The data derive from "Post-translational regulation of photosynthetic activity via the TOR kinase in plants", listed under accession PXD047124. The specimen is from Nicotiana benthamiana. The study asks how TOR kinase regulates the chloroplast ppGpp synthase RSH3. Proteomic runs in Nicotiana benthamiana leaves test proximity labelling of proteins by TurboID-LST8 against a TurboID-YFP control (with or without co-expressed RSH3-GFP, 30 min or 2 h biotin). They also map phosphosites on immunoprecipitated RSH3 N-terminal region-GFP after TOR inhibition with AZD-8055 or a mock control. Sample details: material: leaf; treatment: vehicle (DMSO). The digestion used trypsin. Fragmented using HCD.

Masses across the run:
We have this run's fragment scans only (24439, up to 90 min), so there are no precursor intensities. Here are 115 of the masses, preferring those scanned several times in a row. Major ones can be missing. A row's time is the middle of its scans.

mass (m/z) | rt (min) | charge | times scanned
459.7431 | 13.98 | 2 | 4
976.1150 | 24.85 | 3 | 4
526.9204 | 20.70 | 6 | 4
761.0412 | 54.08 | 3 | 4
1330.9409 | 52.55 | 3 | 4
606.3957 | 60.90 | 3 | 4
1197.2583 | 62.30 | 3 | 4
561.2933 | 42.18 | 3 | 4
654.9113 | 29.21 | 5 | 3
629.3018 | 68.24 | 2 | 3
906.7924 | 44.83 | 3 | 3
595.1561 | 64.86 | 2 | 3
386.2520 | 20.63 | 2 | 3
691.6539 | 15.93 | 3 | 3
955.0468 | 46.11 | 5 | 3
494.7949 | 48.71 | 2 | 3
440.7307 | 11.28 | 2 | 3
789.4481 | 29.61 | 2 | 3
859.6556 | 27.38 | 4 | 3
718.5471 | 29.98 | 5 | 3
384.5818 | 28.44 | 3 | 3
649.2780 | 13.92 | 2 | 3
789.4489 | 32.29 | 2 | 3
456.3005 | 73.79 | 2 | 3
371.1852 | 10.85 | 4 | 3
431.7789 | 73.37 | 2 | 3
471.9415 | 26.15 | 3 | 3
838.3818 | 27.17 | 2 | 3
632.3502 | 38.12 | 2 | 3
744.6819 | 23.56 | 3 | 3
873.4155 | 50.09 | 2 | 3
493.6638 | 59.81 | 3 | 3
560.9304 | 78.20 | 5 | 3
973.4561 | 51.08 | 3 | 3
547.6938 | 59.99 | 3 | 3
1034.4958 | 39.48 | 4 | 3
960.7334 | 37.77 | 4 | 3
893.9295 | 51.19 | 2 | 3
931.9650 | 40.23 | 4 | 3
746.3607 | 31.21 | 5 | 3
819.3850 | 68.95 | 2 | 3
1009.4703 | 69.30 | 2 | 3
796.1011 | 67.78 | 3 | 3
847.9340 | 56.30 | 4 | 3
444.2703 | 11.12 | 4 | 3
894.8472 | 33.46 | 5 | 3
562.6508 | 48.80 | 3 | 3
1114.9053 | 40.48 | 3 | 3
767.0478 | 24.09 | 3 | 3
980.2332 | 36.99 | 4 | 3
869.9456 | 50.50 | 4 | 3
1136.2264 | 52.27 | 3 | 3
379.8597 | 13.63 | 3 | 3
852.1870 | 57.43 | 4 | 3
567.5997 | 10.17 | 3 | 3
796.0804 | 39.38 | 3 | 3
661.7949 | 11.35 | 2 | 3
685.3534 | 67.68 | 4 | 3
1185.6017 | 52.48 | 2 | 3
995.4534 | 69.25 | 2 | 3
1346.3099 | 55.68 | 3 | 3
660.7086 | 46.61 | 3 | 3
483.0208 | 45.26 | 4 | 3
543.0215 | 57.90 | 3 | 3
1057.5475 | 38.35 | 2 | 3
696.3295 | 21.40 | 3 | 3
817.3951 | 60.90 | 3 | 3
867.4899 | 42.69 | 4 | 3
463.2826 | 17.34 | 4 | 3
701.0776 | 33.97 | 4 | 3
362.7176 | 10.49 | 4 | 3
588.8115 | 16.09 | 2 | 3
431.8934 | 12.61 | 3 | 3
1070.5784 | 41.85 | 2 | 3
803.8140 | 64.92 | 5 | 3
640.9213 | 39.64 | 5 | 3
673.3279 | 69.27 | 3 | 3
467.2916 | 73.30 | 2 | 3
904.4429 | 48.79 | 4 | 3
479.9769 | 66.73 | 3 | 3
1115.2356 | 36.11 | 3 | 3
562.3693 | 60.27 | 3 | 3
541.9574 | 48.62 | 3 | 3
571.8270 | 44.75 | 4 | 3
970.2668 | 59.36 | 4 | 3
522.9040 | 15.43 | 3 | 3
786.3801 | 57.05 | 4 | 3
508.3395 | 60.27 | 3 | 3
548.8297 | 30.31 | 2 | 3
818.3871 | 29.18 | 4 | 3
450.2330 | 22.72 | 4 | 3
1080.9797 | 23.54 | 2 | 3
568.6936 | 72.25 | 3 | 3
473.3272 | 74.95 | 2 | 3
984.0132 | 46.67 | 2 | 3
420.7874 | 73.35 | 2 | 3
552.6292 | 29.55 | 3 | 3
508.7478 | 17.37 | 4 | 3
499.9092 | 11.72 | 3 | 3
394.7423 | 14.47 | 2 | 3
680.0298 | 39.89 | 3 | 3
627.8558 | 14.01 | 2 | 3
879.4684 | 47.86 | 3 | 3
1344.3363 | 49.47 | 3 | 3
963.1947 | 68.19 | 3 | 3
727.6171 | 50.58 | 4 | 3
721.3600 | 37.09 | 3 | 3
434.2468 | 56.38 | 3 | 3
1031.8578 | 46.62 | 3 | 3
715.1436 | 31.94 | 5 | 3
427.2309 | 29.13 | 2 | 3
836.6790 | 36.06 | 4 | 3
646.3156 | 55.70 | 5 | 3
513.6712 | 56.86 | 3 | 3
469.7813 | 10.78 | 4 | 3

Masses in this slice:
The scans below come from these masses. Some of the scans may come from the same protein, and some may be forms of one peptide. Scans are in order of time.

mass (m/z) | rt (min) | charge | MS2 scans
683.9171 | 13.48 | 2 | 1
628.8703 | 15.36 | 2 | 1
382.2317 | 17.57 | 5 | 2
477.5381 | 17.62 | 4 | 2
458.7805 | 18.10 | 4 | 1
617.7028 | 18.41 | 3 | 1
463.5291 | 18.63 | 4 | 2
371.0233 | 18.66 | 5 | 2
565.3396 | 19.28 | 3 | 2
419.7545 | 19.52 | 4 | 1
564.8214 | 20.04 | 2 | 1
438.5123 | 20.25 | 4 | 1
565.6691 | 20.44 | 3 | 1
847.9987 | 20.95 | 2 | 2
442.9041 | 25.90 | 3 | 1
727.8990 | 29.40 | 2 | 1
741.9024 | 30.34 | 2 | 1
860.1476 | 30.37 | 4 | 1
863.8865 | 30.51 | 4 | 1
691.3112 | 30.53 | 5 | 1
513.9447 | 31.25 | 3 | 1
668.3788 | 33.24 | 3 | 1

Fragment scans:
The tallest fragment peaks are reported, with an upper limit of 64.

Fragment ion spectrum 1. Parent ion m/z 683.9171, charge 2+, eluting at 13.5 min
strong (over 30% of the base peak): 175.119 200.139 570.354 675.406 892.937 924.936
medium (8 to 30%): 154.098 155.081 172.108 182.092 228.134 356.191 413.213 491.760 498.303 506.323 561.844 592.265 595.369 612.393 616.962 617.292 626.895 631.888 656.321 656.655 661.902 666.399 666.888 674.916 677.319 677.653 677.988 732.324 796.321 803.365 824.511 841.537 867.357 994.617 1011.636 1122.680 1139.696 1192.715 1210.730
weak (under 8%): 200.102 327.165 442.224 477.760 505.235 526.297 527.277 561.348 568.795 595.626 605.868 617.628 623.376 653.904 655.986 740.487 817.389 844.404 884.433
Assignments: 175.119 -> y1, 200.139 -> a2, 228.134 -> b2, 356.191 -> b3, 413.213 -> b4, 498.303 -> a5, 506.323 -> y9 2+, 526.297 -> b5, 561.348 -> y10-H2O 2+, 561.844 -> y10-NH3 2+, 570.354 -> y10 2+, 595.369 -> y5-NH3, 612.393 -> y5, 626.895 -> y11 2+, 674.916 -> p-H2O 2+, 675.406 -> p-NH3 2+, 740.487 -> y6, 824.511 -> y7-NH3, 841.537 -> y7, 994.617 -> y9-NH3, 1011.636 -> y9, 1122.680 -> y10-NH3, 1139.696 -> y10, 1192.715 -> b11
Leading candidate: NIQGITKPAIRR
Posterior probability: 99%
Source protein: Histone H4 (LOC104249611, A0A1U7Z0C3, Nicotiana sylvestris)

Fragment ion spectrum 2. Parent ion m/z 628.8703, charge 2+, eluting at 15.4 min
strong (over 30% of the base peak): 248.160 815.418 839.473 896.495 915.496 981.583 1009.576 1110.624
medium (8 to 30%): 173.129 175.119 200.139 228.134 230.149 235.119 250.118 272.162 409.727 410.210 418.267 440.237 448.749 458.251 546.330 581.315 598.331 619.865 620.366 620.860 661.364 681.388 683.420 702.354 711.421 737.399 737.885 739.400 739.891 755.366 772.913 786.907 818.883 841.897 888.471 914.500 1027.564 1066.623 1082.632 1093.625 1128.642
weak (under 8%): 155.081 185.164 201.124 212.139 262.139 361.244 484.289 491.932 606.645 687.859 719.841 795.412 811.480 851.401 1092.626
Assignments: 185.164 -> a2, 200.139 -> internal NI-CO, 228.134 -> internal NI, 230.149 -> y2-H2O, 248.160 -> y2, 272.162 -> internal GIT, 361.244 -> y3, 418.267 -> y4, 440.237 -> b8-NH3 2+, 448.749 -> b8 2+, 484.289 -> b4, 546.330 -> y5, 598.331 -> b5, 619.865 -> p-H2O 2+, 620.366 -> p-NH3 2+, 683.420 -> a6, 711.421 -> b6, 811.480 -> a7, 839.473 -> b7, 888.471 -> y8, 896.495 -> b8, 981.583 -> a9, 1009.576 -> b9, 1027.564 -> y9-NH3, 1082.632 -> a10, 1092.626 -> b10-H2O, 1093.625 -> b10-H2O isotope, 1110.624 -> b10
Leading candidate: VLRDNIQGITK
Posterior probability: 99%
Source protein: Histone H4 (LOC104249611, A0A1U7Z0C3, Nicotiana sylvestris)

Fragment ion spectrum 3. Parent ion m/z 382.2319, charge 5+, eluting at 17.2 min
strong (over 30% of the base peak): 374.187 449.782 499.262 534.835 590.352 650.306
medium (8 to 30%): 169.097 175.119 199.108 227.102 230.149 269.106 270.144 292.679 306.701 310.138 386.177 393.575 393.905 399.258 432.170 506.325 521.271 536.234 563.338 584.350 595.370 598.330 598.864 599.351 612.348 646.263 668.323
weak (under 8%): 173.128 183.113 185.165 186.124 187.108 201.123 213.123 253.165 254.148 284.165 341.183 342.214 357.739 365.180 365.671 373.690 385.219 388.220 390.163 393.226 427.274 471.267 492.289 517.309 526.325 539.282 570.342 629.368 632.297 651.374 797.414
Assignments: 175.119 -> y1, 185.165 -> a2, 306.701 -> y5 2+, 385.219 -> internal LRD, 386.177 -> internal RDN, 399.258 -> y6 2+, 427.274 -> y3-NH3, 449.782 -> y7 2+, 499.262 -> internal LRDN, 506.325 -> y8 2+, 526.325 -> y9-NH3 2+, 534.835 -> y9 2+, 590.352 -> y10-NH3 2+, 595.370 -> y5-NH3, 598.330 -> b5, 598.864 -> y10 2+
Leading candidate: VLRDNIQGITK(+57.02)PAIRR
Posterior probability: 90%
Source protein: Histone H4 (LOC104249611, A0A1U7Z0C3, Nicotiana sylvestris)

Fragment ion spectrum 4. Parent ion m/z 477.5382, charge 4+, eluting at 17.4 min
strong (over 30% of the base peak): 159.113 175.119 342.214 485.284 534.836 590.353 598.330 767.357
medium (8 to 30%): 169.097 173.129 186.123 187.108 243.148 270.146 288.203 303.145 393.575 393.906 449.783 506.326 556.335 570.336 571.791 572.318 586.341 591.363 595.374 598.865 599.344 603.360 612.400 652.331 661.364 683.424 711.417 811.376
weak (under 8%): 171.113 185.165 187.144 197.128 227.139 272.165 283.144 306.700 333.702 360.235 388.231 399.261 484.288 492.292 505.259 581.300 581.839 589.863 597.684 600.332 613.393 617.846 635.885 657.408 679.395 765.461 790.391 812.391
The same neutral mass as scan 3, at another charge and at about the same time. The peaks in common include scan 3's b5, y1, y5 2+, y6 2+, y7 2+, y8 2+, y9 2+ and y10 2+.
Assignments: 169.097 -> internal PA, 171.113 -> internal GI, 175.119 -> y1, 185.165 -> a2, 306.700 -> y5 2+, 399.261 -> y6 2+, 449.783 -> y7 2+, 484.288 -> b4, 506.326 -> y8 2+, 534.836 -> y9 2+, 570.336 -> a5, 581.300 -> b5-NH3, 589.863 -> y10-H2O 2+, 590.353 -> y10-NH3 2+, 595.374 -> y5-NH3, 598.330 -> b5, 598.865 -> y10 2+, 603.360 -> y15 3+, 612.400 -> y5, 683.424 -> a6, 711.417 -> b6
Leading candidate: VLRDNIQGITK(+57.02)PAIRR
Posterior probability: 90%
Source protein: Histone H4 (LOC104249611, A0A1U7Z0C3, Nicotiana sylvestris)

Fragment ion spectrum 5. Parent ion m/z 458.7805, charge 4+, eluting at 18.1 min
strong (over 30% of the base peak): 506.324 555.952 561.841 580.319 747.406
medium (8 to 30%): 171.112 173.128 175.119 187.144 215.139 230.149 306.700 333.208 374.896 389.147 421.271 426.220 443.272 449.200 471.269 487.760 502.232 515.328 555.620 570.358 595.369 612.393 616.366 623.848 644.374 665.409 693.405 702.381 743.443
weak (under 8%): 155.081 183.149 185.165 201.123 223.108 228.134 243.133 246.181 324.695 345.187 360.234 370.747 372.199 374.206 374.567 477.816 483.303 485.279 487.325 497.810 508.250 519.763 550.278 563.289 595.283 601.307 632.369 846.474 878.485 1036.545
Against scan 4, this peptide measures about 75.03 Da lighter. The peaks in common include scan 4's y1, y5 and y5 2+.
Assignments: 175.119 -> y1, 185.165 -> a2, 306.700 -> y5 2+, 370.747 -> y6 2+, 421.271 -> y7 2+, 477.816 -> y8 2+, 497.810 -> y9-NH3 2+, 506.324 -> y9 2+, 561.841 -> y10-NH3 2+, 563.289 -> b5-NH3, 570.358 -> y10 2+, 580.319 -> b5, 595.369 -> y5-NH3, 612.393 -> y5, 665.409 -> a6, 693.405 -> b6, 878.485 -> b8
Leading candidate: VLRD(-18.01)NIQGITKPAIRR
Posterior probability: 85%
Source protein: Histone H4 (LOC104249611, A0A1U7Z0C3, Nicotiana sylvestris)

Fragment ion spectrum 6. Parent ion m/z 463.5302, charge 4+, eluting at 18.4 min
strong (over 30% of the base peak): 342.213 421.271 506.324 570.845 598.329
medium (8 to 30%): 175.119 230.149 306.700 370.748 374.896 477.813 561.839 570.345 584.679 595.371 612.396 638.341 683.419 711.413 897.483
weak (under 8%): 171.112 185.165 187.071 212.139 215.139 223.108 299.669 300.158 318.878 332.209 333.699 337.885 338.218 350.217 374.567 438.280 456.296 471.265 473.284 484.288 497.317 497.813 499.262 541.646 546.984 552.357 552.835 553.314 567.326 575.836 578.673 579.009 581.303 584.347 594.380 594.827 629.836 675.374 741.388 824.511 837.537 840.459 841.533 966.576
Against scan 3, this peptide measures about 56.03 Da lighter. Recurring here: that scan's b5, y1 and y5 2+. Moved by the same mass, divided by the ion's charge: scan 3's y10 2+ to 570.845.
Assignments: 171.112 -> internal GI, 175.119 -> y1, 185.165 -> a2, 187.071 -> internal Q(+0.98)G, 212.139 -> internal TK-H2O, 215.139 -> internal IT, 230.149 -> internal TK, 299.669 -> b5 2+, 300.158 -> internal IQ(+0.98)G, 306.700 -> y5 2+, 318.878 -> y8 3+, 337.885 -> y9 3+, 338.218 -> y9 3+ isotope, 370.748 -> y6 2+, 421.271 -> y7 2+, 438.280 -> internal PAIR, 456.296 -> a4, 477.813 -> y8 2+, 484.288 -> b4, 497.317 -> y9-H2O 2+, 497.813 -> y9-NH3 2+, 499.262 -> internal LRDN, 506.324 -> y9 2+, 546.984 -> y14 3+, 561.839 -> y10-H2O 2+, 570.845 -> y10 2+, 581.303 -> b5-NH3, 584.679 -> y15 3+, 595.371 -> y5-NH3, 598.329 -> b5, 612.396 -> y5, 683.419 -> a6, 711.413 -> b6, 824.511 -> y7-NH3, 840.459 -> b7, 841.533 -> y7, 897.483 -> b8
Leading candidate: VLRDNIQ(+0.98)GITKPAIRR
Posterior probability: 98%
Source protein: Histone H4 (LOC104249611, A0A1U7Z0C3, Nicotiana sylvestris)

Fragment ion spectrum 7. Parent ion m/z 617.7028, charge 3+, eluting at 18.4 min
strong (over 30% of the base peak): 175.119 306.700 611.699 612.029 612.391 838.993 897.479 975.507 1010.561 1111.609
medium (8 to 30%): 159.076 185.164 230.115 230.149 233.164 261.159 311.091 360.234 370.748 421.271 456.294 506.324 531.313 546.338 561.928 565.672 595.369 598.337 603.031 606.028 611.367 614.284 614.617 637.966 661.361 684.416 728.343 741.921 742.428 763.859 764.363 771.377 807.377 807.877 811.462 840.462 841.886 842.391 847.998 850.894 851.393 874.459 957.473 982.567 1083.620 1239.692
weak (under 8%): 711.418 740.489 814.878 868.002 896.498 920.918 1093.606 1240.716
The same neutral mass as scan 6, at another charge and at about the same time. Recurring here: that scan's b7, b8, y1, y5, y5 2+, y6 2+, y7 2+ and y9 2+.
Assignments: 175.119 -> y1, 185.164 -> a2, 230.149 -> internal TK, 306.700 -> y5 2+, 370.748 -> y6 2+, 421.271 -> y7 2+, 506.324 -> y9 2+, 595.369 -> y5-NH3, 611.699 -> p-H2O 3+, 612.029 -> p-NH3 3+, 612.391 -> y5, 711.418 -> b6, 740.489 -> y6, 741.921 -> y13 2+, 742.428 -> y13 2+ isotope, 811.462 -> y14-NH3 2+, 838.993 -> b15 2+, 840.462 -> b7, 868.002 -> y15-NH3 2+, 897.479 -> b8, 982.567 -> a9, 1010.561 -> b9, 1083.620 -> a10, 1093.606 -> b10-H2O, 1111.609 -> b10
Leading candidate: VLRDNIQ(+0.98)GITKPAIRR
Posterior probability: 98%
Source protein: Histone H4 (LOC104249611, A0A1U7Z0C3, Nicotiana sylvestris)

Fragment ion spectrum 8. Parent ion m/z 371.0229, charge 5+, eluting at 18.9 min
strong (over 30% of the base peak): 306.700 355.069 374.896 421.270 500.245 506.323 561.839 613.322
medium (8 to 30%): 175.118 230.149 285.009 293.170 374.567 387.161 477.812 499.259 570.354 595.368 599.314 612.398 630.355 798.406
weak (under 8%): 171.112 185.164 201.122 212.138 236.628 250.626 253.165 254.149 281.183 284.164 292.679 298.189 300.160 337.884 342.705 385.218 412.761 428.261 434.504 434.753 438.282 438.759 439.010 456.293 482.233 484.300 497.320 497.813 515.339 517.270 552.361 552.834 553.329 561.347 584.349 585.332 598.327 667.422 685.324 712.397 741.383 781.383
The same neutral mass as scan 7, in a different charge state. A modification may sit on another residue here, which would move the fragments between the two sites. Shared peaks include that scan's y1, y5, y5 2+, y7 2+ and y9 2+.
Assignments: 171.112 -> internal GI, 175.118 -> y1, 185.164 -> a2, 212.138 -> internal TK-H2O, 230.149 -> internal TK, 281.183 -> y7 3+, 298.189 -> y5-NH3 2+, 300.160 -> b5 2+, 306.700 -> y5 2+, 337.884 -> y9 3+, 385.218 -> internal LRD, 387.161 -> internal RDN(+0.98), 412.761 -> y7-NH3 2+, 421.270 -> y7 2+, 438.282 -> internal PAIR, 477.812 -> y8 2+, 497.320 -> y9-H2O 2+, 497.813 -> y9-NH3 2+, 500.245 -> internal LRDN(+0.98), 506.323 -> y9 2+, 515.339 -> y4, 561.347 -> y10-H2O 2+, 561.839 -> y10-NH3 2+, 570.354 -> y10 2+, 595.368 -> y5-NH3, 599.314 -> b5, 612.398 -> y5, 712.397 -> b6
Leading candidate: VLRDN(+0.98)IQGITKPAIRR
Posterior probability: 95%
Source protein: Histone H4 (LOC104249611, A0A1U7Z0C3, Nicotiana sylvestris)

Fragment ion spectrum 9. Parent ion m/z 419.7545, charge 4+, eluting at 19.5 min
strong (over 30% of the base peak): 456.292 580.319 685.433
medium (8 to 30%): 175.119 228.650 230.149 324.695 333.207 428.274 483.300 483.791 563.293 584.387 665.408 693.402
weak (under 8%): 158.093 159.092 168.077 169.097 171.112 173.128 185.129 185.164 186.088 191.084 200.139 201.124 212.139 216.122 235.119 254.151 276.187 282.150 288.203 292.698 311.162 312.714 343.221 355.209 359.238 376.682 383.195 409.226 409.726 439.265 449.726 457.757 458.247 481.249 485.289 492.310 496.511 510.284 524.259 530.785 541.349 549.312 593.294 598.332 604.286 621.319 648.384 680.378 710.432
Relative to scan 5, the neutral mass is about 156.10 Da lighter. The peaks in common include scan 5's b5, b6 and y1. Moved by the same mass, divided by the ion's charge: that scan's y5 to 456.292 (y4 here), y5 2+ to 228.650 (y4 2+ here), y6 2+ to 292.698 (y5 2+ here), y7 2+ to 343.221 (y6 2+ here), y9 2+ to 428.274 (y8 2+ here).
Assignments: 158.093 -> y1-NH3, 169.097 -> internal PA, 171.112 -> internal GI, 175.119 -> y1, 185.129 -> internal AI, 185.164 -> a2, 186.088 -> internal QG, 212.139 -> internal TK-H2O, 228.650 -> y4 2+, 230.149 -> internal TK, 282.150 -> b5-NH3 2+, 288.203 -> y2, 292.698 -> y5 2+, 343.221 -> y6 2+, 359.238 -> y3, 428.274 -> y8 2+, 439.265 -> y4-NH3, 456.292 -> y4, 481.249 -> internal LRD(-18.01)N, 483.300 -> y9-H2O 2+, 483.791 -> y9-NH3 2+, 563.293 -> b5-NH3, 580.319 -> b5, 584.387 -> y5, 665.408 -> a6, 685.433 -> y6, 693.402 -> b6
Leading candidate: VLRD(-18.01)NIQGITKPAIR
Posterior probability: 85%
Source protein: Histone H4 (LOC104249611, A0A1U7Z0C3, Nicotiana sylvestris)

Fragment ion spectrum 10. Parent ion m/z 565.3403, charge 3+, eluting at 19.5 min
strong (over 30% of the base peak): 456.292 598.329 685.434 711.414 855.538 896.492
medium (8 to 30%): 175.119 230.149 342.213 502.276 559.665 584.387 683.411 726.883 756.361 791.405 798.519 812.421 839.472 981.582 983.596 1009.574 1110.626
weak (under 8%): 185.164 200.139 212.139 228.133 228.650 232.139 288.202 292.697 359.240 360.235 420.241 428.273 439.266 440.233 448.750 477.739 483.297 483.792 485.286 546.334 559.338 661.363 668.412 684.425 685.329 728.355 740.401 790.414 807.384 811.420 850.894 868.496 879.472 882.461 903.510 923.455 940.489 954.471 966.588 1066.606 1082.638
Compared with scan 9, the neutral mass is about 18.01 Da heavier. Recurring here: scan 9's y2, y3, y4, y4 2+, y5, y5 2+, y6 and y8 2+. Moved by the same mass: scan 9's b5 to 598.329, b6 to 711.414.
Assignments: 175.119 -> y1, 185.164 -> a2, 200.139 -> internal NI-CO, 212.139 -> internal TK-H2O, 228.133 -> internal NI, 228.650 -> y4 2+, 230.149 -> internal TK, 288.202 -> y2, 292.697 -> y5 2+, 342.213 -> y3-NH3, 359.240 -> y3, 420.241 -> b7 2+, 428.273 -> y8 2+, 439.266 -> y4-NH3, 440.233 -> b8-NH3 2+, 448.750 -> b8 2+, 456.292 -> y4, 483.297 -> y9-H2O 2+, 483.792 -> y9-NH3 2+, 559.338 -> p-H2O 3+, 559.665 -> p-NH3 3+, 584.387 -> y5, 598.329 -> b5, 668.412 -> y6-NH3, 685.434 -> y6, 711.414 -> b6, 798.519 -> y7, 839.472 -> b7, 855.538 -> y8, 868.496 -> a8, 879.472 -> b8-NH3, 896.492 -> b8, 981.582 -> a9, 983.596 -> y9, 1009.574 -> b9, 1110.626 -> b10
Leading candidate: VLRDNIQGITKPAIR
Posterior probability: 99%
Source protein: Histone H4 (LOC104249611, A0A1U7Z0C3, Nicotiana sylvestris)

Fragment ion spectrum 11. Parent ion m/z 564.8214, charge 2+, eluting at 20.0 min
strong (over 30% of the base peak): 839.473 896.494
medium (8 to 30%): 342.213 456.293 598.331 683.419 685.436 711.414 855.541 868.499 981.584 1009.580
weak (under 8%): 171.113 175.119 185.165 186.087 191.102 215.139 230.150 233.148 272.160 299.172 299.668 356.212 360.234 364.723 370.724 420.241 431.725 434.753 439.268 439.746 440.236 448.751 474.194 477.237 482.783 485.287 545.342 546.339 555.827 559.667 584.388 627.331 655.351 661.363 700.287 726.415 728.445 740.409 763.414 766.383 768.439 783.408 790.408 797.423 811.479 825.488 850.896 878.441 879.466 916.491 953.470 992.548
Against scan 2, the neutral mass is about 128.10 Da lighter. Shared peaks include scan 2's b5, b6, b7, b8, b8 2+ and b9. Moved by the same mass: scan 2's y3 to 233.148 (y2 here).
Assignments: 171.113 -> internal GI, 185.165 -> a2, 186.087 -> internal QG, 215.139 -> y2-H2O, 233.148 -> y2, 272.160 -> y3-H2O, 299.172 -> internal IQG, 299.668 -> b5 2+, 356.212 -> b6 2+, 420.241 -> b7 2+, 439.746 -> b8-H2O 2+, 440.236 -> b8-NH3 2+, 448.751 -> b8 2+, 598.331 -> b5, 683.419 -> a6, 711.414 -> b6, 811.479 -> a7, 839.473 -> b7, 868.499 -> a8, 879.466 -> b8-NH3, 896.494 -> b8, 916.491 -> y8, 981.584 -> a9, 992.548 -> b9-NH3, 1009.580 -> b9
Leading candidate: VLRDNIQGIT
Posterior probability: 99%
Source protein: Histone H4 (LOC104249611, A0A1U7Z0C3, Nicotiana sylvestris)

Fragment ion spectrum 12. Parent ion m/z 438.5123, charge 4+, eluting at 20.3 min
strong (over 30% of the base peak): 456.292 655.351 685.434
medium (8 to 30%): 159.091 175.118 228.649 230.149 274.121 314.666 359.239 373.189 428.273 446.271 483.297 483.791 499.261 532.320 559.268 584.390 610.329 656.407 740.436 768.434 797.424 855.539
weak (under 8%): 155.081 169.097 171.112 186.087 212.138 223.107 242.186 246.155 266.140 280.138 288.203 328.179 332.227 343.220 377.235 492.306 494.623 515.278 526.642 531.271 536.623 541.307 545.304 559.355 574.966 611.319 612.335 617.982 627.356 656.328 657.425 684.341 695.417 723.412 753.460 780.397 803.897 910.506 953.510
Against scan 10, the neutral mass is about 57.02 Da heavier. The peaks in common include scan 10's y2, y3, y4, y4 2+, y5, y6, y8 and y8 2+. Moved by the same mass: scan 10's b5 to 655.351, b6 to 768.434, b8 to 953.510.
Assignments: 169.097 -> internal PA, 171.112 -> internal GI, 175.118 -> y1, 186.087 -> internal QG, 212.138 -> internal TK-H2O, 228.649 -> y4 2+, 230.149 -> internal TK, 242.186 -> a2, 288.203 -> y2, 328.179 -> b5 2+, 343.220 -> y6 2+, 359.239 -> y3, 428.273 -> y8 2+, 456.292 -> y4, 483.297 -> y9-H2O 2+, 483.791 -> y9-NH3 2+, 492.306 -> y9 2+, 494.623 -> y13 3+, 499.261 -> internal LRDN, 532.320 -> y14 3+, 541.307 -> b4, 584.390 -> y5, 627.356 -> a5, 655.351 -> b5, 685.434 -> y6, 723.412 -> b13-H2O 2+, 740.436 -> a6, 768.434 -> b6, 855.539 -> y8, 953.510 -> b8
Leading candidate: (+57.02)-VLRDNIQGITKPAIR
Posterior probability: 80%
Source protein: Histone H4 (LOC104249611, A0A1U7Z0C3, Nicotiana sylvestris), if the peptide is right

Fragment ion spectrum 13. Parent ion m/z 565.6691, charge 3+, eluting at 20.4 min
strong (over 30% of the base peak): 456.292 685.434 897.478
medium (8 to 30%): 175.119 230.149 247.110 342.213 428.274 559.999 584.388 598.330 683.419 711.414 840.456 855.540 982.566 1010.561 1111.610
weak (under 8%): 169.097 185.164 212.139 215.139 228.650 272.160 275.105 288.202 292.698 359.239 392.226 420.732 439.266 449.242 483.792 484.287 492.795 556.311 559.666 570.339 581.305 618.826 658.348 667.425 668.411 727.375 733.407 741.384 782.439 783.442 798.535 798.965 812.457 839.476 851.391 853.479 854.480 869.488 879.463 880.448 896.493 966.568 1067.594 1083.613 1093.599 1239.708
Relative to scan 10, the neutral mass is about 0.99 Da heavier. Shared peaks include that scan's y3, y4, y4 2+, y5, y5 2+, y6, y8 and y8 2+. Shifted by that mass, divided by the ion's charge: that scan's b7 to 840.456, b7 2+ to 420.732, b8 to 897.478, b8 2+ to 449.242, b9 to 1010.561.
Assignments: 169.097 -> internal PA, 175.119 -> y1, 185.164 -> a2, 212.139 -> internal TK-H2O, 215.139 -> internal IT, 228.650 -> y4 2+, 230.149 -> internal TK, 272.160 -> internal GIT, 288.202 -> y2, 292.698 -> y5 2+, 342.213 -> y3-NH3, 359.239 -> y3, 420.732 -> b7 2+, 428.274 -> y8 2+, 439.266 -> y4-NH3, 449.242 -> b8 2+, 456.292 -> y4, 483.792 -> y9-H2O 2+, 484.287 -> b4, 492.795 -> y9 2+, 556.311 -> b10 2+, 559.666 -> p-H2O 3+, 559.999 -> p-H2O 3+ isotope, 570.339 -> a5, 581.305 -> b5-NH3, 584.388 -> y5, 598.330 -> b5, 667.425 -> y6-H2O, 668.411 -> y6-NH3, 683.419 -> a6, 685.434 -> y6, 711.414 -> b6, 733.407 -> y13-NH3 2+, 812.457 -> a7, 840.456 -> b7, 855.540 -> y8, 869.488 -> a8, 879.463 -> b8-H2O, 880.448 -> b8-NH3, 897.478 -> b8, 966.568 -> y9-H2O, 982.566 -> a9, 1010.561 -> b9, 1083.613 -> a10, 1093.599 -> b10-H2O, 1111.610 -> b10, 1239.708 -> b11
Leading candidate: VLRDNIQ(+0.98)GITKPAIR
Posterior probability: 99%
Source protein: Histone H4 (LOC104249611, A0A1U7Z0C3, Nicotiana sylvestris)

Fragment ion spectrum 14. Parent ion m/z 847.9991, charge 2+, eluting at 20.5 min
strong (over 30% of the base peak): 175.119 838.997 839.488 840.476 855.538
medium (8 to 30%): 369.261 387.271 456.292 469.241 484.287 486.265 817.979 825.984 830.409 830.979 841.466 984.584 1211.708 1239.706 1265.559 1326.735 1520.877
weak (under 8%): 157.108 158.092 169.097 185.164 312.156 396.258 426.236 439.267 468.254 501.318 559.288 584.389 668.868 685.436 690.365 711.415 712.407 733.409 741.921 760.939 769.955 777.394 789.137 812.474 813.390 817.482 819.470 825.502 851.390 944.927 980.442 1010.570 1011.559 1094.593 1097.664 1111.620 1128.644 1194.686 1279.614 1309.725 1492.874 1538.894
The same neutral mass as scan 13, in a different charge state and at about the same time. The peaks in common include that scan's b9, b10, b11, y1, y4, y5, y6 and y8.
Assignments: 157.108 -> y1-H2O, 158.092 -> y1-NH3, 169.097 -> internal PA, 175.119 -> y1, 185.164 -> a2, 369.261 -> b3, 439.267 -> y4-NH3, 456.292 -> y4, 484.287 -> b4, 584.389 -> y5, 685.436 -> y6, 711.415 -> b6, 733.409 -> y13-NH3 2+, 741.921 -> y13 2+, 760.939 -> b14 2+, 838.997 -> p-H2O 2+, 839.488 -> p-NH3 2+, 855.538 -> y8, 984.584 -> y9, 1010.570 -> b9, 1094.593 -> b10-NH3, 1097.664 -> y10, 1111.620 -> b10, 1194.686 -> y11-NH3, 1211.708 -> y11, 1239.706 -> b11, 1326.735 -> y12, 1492.874 -> a14, 1520.877 -> b14
Leading candidate: VLRDNIQ(+0.98)GITKPAIR
Posterior probability: 99%
Source protein: Histone H4 (LOC104249611, A0A1U7Z0C3, Nicotiana sylvestris)

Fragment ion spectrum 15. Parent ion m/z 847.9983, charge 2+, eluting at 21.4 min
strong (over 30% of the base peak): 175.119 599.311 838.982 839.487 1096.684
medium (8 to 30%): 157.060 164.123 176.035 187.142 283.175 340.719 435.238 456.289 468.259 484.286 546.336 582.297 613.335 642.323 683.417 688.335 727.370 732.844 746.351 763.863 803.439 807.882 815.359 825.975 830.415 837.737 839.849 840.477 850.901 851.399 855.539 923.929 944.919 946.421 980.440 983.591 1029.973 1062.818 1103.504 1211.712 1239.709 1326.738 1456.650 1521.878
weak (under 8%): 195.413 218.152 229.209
The same precursor as scan 14. A modification may sit on another residue here, which would move the fragments between the two sites. Shared peaks include that scan's b4, b11, y1, y4, y8, y11 and y12.
Assignments: 175.119 -> y1, 456.289 -> y4, 484.286 -> b4, 582.297 -> b5-NH3, 599.311 -> b5, 838.982 -> p-H2O 2+, 839.487 -> p-NH3 2+, 855.539 -> y8, 983.591 -> y9, 1096.684 -> y10, 1211.712 -> y11, 1239.709 -> b11, 1326.738 -> y12
Leading candidate: VLRDN(+0.98)IQGITKPAIR
Posterior probability: 99%
Source protein: Histone H4 (LOC104249611, A0A1U7Z0C3, Nicotiana sylvestris)

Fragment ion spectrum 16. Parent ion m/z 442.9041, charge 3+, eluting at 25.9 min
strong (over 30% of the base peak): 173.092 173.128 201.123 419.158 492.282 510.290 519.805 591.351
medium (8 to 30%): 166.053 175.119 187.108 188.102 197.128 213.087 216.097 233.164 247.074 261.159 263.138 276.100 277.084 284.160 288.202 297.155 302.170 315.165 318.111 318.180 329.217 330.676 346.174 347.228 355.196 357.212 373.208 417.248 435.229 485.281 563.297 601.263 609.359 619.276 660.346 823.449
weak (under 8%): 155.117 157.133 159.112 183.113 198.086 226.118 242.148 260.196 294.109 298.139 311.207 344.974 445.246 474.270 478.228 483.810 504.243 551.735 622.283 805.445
Assignments: 173.092 -> internal TA, 173.128 -> a2, 183.113 -> b2-H2O, 201.123 -> b2, 247.074 -> internal MD, 260.196 -> y2, 263.138 -> internal VY, 284.160 -> b3-H2O, 302.170 -> b3, 318.111 -> internal AMD, 329.217 -> y3-H2O, 347.228 -> y3, 355.196 -> b4-H2O, 373.208 -> b4, 419.158 -> internal TAMD, 492.282 -> y4-H2O, 504.243 -> b5, 510.290 -> y4, 591.351 -> y5-H2O, 601.263 -> b6-H2O, 609.359 -> y5, 619.276 -> b6, 805.445 -> y7-H2O, 823.449 -> y7
Leading candidate: TVTAMDVVYSLK
Posterior probability: 99%
Source protein: a variant or close relative of Histone H4 (LOC104249611, A0A1U7Z0C3, Nicotiana sylvestris)

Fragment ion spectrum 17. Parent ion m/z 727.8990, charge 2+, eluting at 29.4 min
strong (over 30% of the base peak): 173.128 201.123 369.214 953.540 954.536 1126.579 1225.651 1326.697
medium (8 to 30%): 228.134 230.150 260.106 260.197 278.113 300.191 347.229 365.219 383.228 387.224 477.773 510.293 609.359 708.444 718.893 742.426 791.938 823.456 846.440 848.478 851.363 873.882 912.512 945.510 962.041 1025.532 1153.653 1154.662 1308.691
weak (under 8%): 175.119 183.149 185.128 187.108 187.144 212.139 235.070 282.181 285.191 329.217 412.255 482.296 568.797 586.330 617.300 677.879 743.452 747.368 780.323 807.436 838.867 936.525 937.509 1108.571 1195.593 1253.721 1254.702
Compared with scan 16, this peptide measures about 128.09 Da heavier. Shared peaks include scan 16's y2, y3, y4, y5 and y7. Shifted by that mass: scan 16's b2 to 329.217 (b3 here), b6 to 747.368 (b7 here).
Assignments: 212.139 -> b2-H2O, 230.150 -> b2, 260.197 -> y2, 329.217 -> b3, 347.229 -> y3, 412.255 -> b4-H2O, 510.293 -> y4, 609.359 -> y5, 718.893 -> p-H2O 2+, 747.368 -> b7, 823.456 -> y7, 846.440 -> b8, 945.510 -> b9, 1025.532 -> y9, 1108.571 -> b10, 1126.579 -> y10, 1195.593 -> b11, 1225.651 -> y11, 1308.691 -> b12, 1326.697 -> y12
Leading candidate: KTVTAMDVVYSLK
Posterior probability: 99%
Source protein: a variant or close relative of Histone H4 (LOC104249611, A0A1U7Z0C3, Nicotiana sylvestris)
Looks chimeric with: TVVSIPNGPSALAVK/2 at m/z 726.92, with 201.123 -> b2, 300.191 -> b3, 387.224 -> b4, 953.540 -> y10, 1153.653 -> y12

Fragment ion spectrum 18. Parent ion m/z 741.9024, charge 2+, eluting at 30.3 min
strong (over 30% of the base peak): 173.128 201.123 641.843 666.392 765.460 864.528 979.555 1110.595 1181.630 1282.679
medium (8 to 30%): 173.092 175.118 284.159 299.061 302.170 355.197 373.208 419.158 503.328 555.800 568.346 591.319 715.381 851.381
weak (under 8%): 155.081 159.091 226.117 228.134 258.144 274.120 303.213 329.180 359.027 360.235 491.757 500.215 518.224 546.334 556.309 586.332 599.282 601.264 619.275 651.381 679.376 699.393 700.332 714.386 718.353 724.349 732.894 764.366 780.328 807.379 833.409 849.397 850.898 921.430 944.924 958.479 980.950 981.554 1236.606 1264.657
Relative to scan 16, this peptide measures about 156.10 Da heavier. Recurring here: that scan's b2, b3, b4 and b6. Moved by the same mass: that scan's y3 to 503.328 (y4 here), y4 to 666.392 (y5 here), y5 to 765.460 (y6 here), y7 to 979.555 (y8 here).
Assignments: 155.081 -> internal TA-H2O, 173.092 -> internal TA, 173.128 -> a2, 175.118 -> y1, 201.123 -> b2, 284.159 -> b3-H2O, 302.170 -> b3, 303.213 -> y2, 355.197 -> b4-H2O, 373.208 -> b4, 419.158 -> internal TAMD, 503.328 -> y4, 555.800 -> y9 2+, 591.319 -> y10 2+, 601.264 -> b6-H2O, 619.275 -> b6, 641.843 -> y11 2+, 666.392 -> y5, 700.332 -> b7-H2O, 732.894 -> p-H2O 2+, 765.460 -> y6, 864.528 -> y7, 979.555 -> y8, 1110.595 -> y9, 1181.630 -> y10, 1264.657 -> y11-H2O, 1282.679 -> y11
Leading candidate: TVTAMDVVYSLKR
Posterior probability: 99%
Source protein: a variant or close relative of Histone H4 (LOC104249611, A0A1U7Z0C3, Nicotiana sylvestris)

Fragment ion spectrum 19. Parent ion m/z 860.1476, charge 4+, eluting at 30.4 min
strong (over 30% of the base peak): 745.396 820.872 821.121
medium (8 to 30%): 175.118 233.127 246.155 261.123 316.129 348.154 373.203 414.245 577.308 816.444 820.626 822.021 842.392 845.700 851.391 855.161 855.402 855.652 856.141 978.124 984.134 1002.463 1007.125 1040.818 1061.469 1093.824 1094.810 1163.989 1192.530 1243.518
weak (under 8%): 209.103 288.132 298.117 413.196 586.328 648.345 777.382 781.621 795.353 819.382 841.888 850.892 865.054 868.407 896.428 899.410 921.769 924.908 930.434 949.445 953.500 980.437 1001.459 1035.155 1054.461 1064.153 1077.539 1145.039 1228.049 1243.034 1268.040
Assignments: 175.118 -> y1, 209.103 -> internal HA, 233.127 -> internal PY-CO, 246.155 -> y2, 261.123 -> internal PY, 288.132 -> internal TW, 348.154 -> internal PYS, 373.203 -> y7 2+, 414.245 -> y4, 577.308 -> y5, 648.345 -> y6, 745.396 -> y7, 795.353 -> y21 3+, 816.444 -> y8, 820.626 -> y30 4+, 820.872 -> b16 2+, 841.888 -> y15 2+, 842.392 -> y15 2+ isotope, 855.652 -> p-H2O 4+, 899.410 -> y16 2+, 953.500 -> y9, 978.124 -> y27 3+, 1007.125 -> y28 3+, 1061.469 -> y29 3+, 1093.824 -> y30 3+, 1192.530 -> y21 2+, 1228.049 -> y22 2+, 1243.034 -> b23 2+
Leading candidate: SAPYSSGPVHAPDSTWDHNMFAEHAPAYPAAR
Posterior probability: 90%
Source protein: a variant or close relative of THO complex subunit 4A (LOC107796602, A0A1S4AE25, Nicotiana tabacum)

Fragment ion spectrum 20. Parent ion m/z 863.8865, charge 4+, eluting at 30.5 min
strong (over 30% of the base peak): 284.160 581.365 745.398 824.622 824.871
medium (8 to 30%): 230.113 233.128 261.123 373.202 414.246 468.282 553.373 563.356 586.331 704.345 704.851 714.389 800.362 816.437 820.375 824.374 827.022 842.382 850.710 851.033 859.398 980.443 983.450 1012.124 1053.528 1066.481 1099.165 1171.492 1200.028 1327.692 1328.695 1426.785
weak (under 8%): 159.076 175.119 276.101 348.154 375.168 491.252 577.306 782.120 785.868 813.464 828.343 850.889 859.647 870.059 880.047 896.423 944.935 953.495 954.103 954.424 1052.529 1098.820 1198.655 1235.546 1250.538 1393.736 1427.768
Assignments: 159.076 -> b2, 175.119 -> y1, 348.154 -> internal PYS, 373.202 -> y7 2+, 375.168 -> internal STW, 414.246 -> y4, 577.306 -> y5, 745.398 -> y7, 800.362 -> y21 3+, 816.437 -> y8, 824.374 -> y30 4+, 824.622 -> y30 4+ isotope, 824.871 -> y30 4+ 2nd isotope, 842.382 -> y15 2+, 859.398 -> p-H2O 4+, 859.647 -> p-H2O 4+ isotope, 953.495 -> y9, 954.103 -> y26 3+, 983.450 -> b10, 1012.124 -> y28 3+, 1066.481 -> y29 3+, 1098.820 -> y30 3+, 1200.028 -> y21 2+, 1235.546 -> y22 2+, 1250.538 -> b23 2+
Leading candidate: SAPYSSGPVHAPESTWDHDMFAEHAPAYPAAR
Posterior probability: 90%
Source protein: THO complex subunit 4A (LOC107796602, A0A1S4AE25, Nicotiana tabacum)

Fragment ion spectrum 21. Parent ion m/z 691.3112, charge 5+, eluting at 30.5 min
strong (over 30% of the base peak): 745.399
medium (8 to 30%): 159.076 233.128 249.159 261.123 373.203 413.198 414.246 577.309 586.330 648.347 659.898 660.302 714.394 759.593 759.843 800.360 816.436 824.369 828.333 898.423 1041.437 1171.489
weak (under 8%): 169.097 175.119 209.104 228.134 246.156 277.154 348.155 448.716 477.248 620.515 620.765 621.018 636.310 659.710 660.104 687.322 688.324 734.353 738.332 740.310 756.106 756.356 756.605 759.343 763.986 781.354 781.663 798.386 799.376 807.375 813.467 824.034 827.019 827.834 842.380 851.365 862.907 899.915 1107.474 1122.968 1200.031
The same neutral mass as scan 20, in a different charge state and at about the same time. Shared peaks include scan 20's y4, y5, y7, y7 2+, y8, y15 2+, y21 2+ and y21 3+.
Assignments: 159.076 -> b2, 175.119 -> y1, 228.134 -> a3, 246.156 -> y2, 348.155 -> internal PYS, 373.203 -> y7 2+, 414.246 -> y4, 477.248 -> y9 2+, 577.309 -> y5, 648.347 -> y6, 745.399 -> y7, 800.360 -> y21 3+, 816.436 -> y8, 824.034 -> y22 3+, 824.369 -> y22 3+ isotope, 842.380 -> y15 2+, 1200.031 -> y21 2+
Leading candidate: SAPYSSGPVHAPESTWDHDMFAEHAPAYPAAR
Posterior probability: 90%
Source protein: THO complex subunit 4A (LOC107796602, A0A1S4AE25, Nicotiana tabacum)

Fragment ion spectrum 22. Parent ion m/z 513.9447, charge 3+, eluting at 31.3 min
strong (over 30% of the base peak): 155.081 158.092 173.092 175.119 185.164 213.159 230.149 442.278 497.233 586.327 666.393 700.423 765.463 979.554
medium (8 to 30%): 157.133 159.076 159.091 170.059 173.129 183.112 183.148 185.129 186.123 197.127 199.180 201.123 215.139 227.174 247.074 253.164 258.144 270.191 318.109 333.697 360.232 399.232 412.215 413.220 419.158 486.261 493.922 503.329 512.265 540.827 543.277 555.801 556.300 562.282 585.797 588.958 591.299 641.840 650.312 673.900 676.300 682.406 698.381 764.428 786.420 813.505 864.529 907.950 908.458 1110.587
Relative to scan 18, the neutral mass is about 57.02 Da heavier. Shared peaks include that scan's y4, y5, y6, y7, y8, y9, y9 2+ and y11 2+. Moved by the same mass: scan 18's b2 to 258.144, b6 to 676.300.
Assignments: 158.092 -> y1-NH3, 159.076 -> b1, 175.119 -> y1, 230.149 -> a2, 258.144 -> b2, 318.109 -> internal AMD, 333.697 -> y5 2+, 412.215 -> b4-H2O, 419.158 -> internal TAMD, 503.329 -> y4, 555.801 -> y9 2+, 556.300 -> y9 2+ isotope, 641.840 -> y11 2+, 666.393 -> y5, 676.300 -> b6, 765.463 -> y6, 864.529 -> y7, 979.554 -> y8, 1110.587 -> y9
Leading candidate: (+57.02)-TVTAMDVVYSLKR
Posterior probability: 80%
Source protein: a variant or close relative of Histone H4 (LOC104249611, A0A1U7Z0C3, Nicotiana sylvestris), if the peptide is right

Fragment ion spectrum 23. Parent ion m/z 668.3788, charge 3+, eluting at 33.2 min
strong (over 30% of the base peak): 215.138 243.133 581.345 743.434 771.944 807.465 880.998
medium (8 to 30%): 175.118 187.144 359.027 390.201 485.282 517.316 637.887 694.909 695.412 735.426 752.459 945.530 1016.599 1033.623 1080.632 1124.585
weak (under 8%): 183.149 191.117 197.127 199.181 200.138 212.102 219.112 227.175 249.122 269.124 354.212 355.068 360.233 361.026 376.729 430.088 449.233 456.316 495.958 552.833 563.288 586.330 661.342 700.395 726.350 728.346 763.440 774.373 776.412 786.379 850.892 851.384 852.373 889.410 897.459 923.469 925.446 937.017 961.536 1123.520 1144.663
Assignments: 175.118 -> y1, 191.117 -> internal FA-CO, 212.102 -> internal PN, 215.138 -> a2, 219.112 -> internal FA, 243.133 -> b2, 269.124 -> internal GPN, 376.729 -> y6 2+, 390.201 -> b3, 517.316 -> y9 2+, 552.833 -> y10 2+, 581.345 -> y11 2+, 637.887 -> y12 2+, 694.909 -> y13 2+, 695.412 -> y13 2+ isotope, 735.426 -> y6-NH3, 743.434 -> y14 2+, 771.944 -> y15 2+, 807.465 -> y16 2+, 880.998 -> y17 2+, 1016.599 -> y9-NH3, 1033.623 -> y9, 1144.663 -> y11-NH3
Leading candidate: IEFAGPNIGAPALPPIRNR
Posterior probability: 99%
Source protein: THO complex subunit 4A (LOC107796602, A0A1S4AE25, Nicotiana tabacum)

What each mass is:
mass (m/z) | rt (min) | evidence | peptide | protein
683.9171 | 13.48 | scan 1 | NIQGITKPAIRR | Histone H4 (A0A1U7Z0C3)
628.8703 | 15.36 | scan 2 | VLRDNIQGITK | Histone H4 (A0A1U7Z0C3)
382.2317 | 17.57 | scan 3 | VLRDNIQGITK(+57.02)PAIRR | Histone H4 (A0A1U7Z0C3)
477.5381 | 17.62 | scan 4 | VLRDNIQGITK(+57.02)PAIRR | Histone H4 (A0A1U7Z0C3)
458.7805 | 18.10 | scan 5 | VLRD(-18.01)NIQGITKPAIRR | Histone H4 (A0A1U7Z0C3)
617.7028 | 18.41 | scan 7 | VLRDNIQ(+0.98)GITKPAIRR | Histone H4 (A0A1U7Z0C3)
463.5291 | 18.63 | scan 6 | VLRDNIQ(+0.98)GITKPAIRR | Histone H4 (A0A1U7Z0C3)
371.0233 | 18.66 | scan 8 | VLRDN(+0.98)IQGITKPAIRR | Histone H4 (A0A1U7Z0C3)
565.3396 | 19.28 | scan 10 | VLRDNIQGITKPAIR | Histone H4 (A0A1U7Z0C3)
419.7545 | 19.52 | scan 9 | VLRD(-18.01)NIQGITKPAIR | Histone H4 (A0A1U7Z0C3)
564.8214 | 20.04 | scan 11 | VLRDNIQGIT | Histone H4 (A0A1U7Z0C3)
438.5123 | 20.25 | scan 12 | (+57.02)-VLRDNIQGITKPAIR (uncertain) | Histone H4 (A0A1U7Z0C3), if the peptide is right
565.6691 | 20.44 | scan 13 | VLRDNIQ(+0.98)GITKPAIR | Histone H4 (A0A1U7Z0C3)
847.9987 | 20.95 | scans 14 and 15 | VLRDNIQ(+0.98)GITKPAIR | Histone H4 (A0A1U7Z0C3)
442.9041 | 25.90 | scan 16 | TVTAMDVVYSLK | a variant or close relative of Histone H4 (A0A1U7Z0C3)
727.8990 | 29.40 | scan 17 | KTVTAMDVVYSLK | a variant or close relative of Histone H4 (A0A1U7Z0C3)
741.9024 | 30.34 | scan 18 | TVTAMDVVYSLKR | a variant or close relative of Histone H4 (A0A1U7Z0C3)
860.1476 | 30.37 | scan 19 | SAPYSSGPVHAPDSTWDHNMFAEHAPAYPAAR | a variant or close relative of THO complex subunit 4A (A0A1S4AE25)
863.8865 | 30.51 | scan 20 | SAPYSSGPVHAPESTWDHDMFAEHAPAYPAAR | THO complex subunit 4A (A0A1S4AE25)
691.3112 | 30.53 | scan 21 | SAPYSSGPVHAPESTWDHDMFAEHAPAYPAAR | THO complex subunit 4A (A0A1S4AE25)
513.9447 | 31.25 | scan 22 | (+57.02)-TVTAMDVVYSLKR (uncertain) | a variant or close relative of Histone H4 (A0A1U7Z0C3), if the peptide is right
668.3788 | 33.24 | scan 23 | IEFAGPNIGAPALPPIRNR | THO complex subunit 4A (A0A1S4AE25)

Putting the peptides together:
- Scans 1, 2, 3, 4, 5, 6, 7, 8, 9, 10, 11, 13, 14, 15, 16, 17 and 18: 8 peptides of Histone H4 (LOC104249611, A0A1U7Z0C3, Nicotiana sylvestris) or of its close relatives. Scans 12 and 22 may belong here too.
- Scans 19, 20, 21 and 23: 3 peptides of THO complex subunit 4A (LOC107796602, A0A1S4AE25, Nicotiana tabacum) or of its close relatives.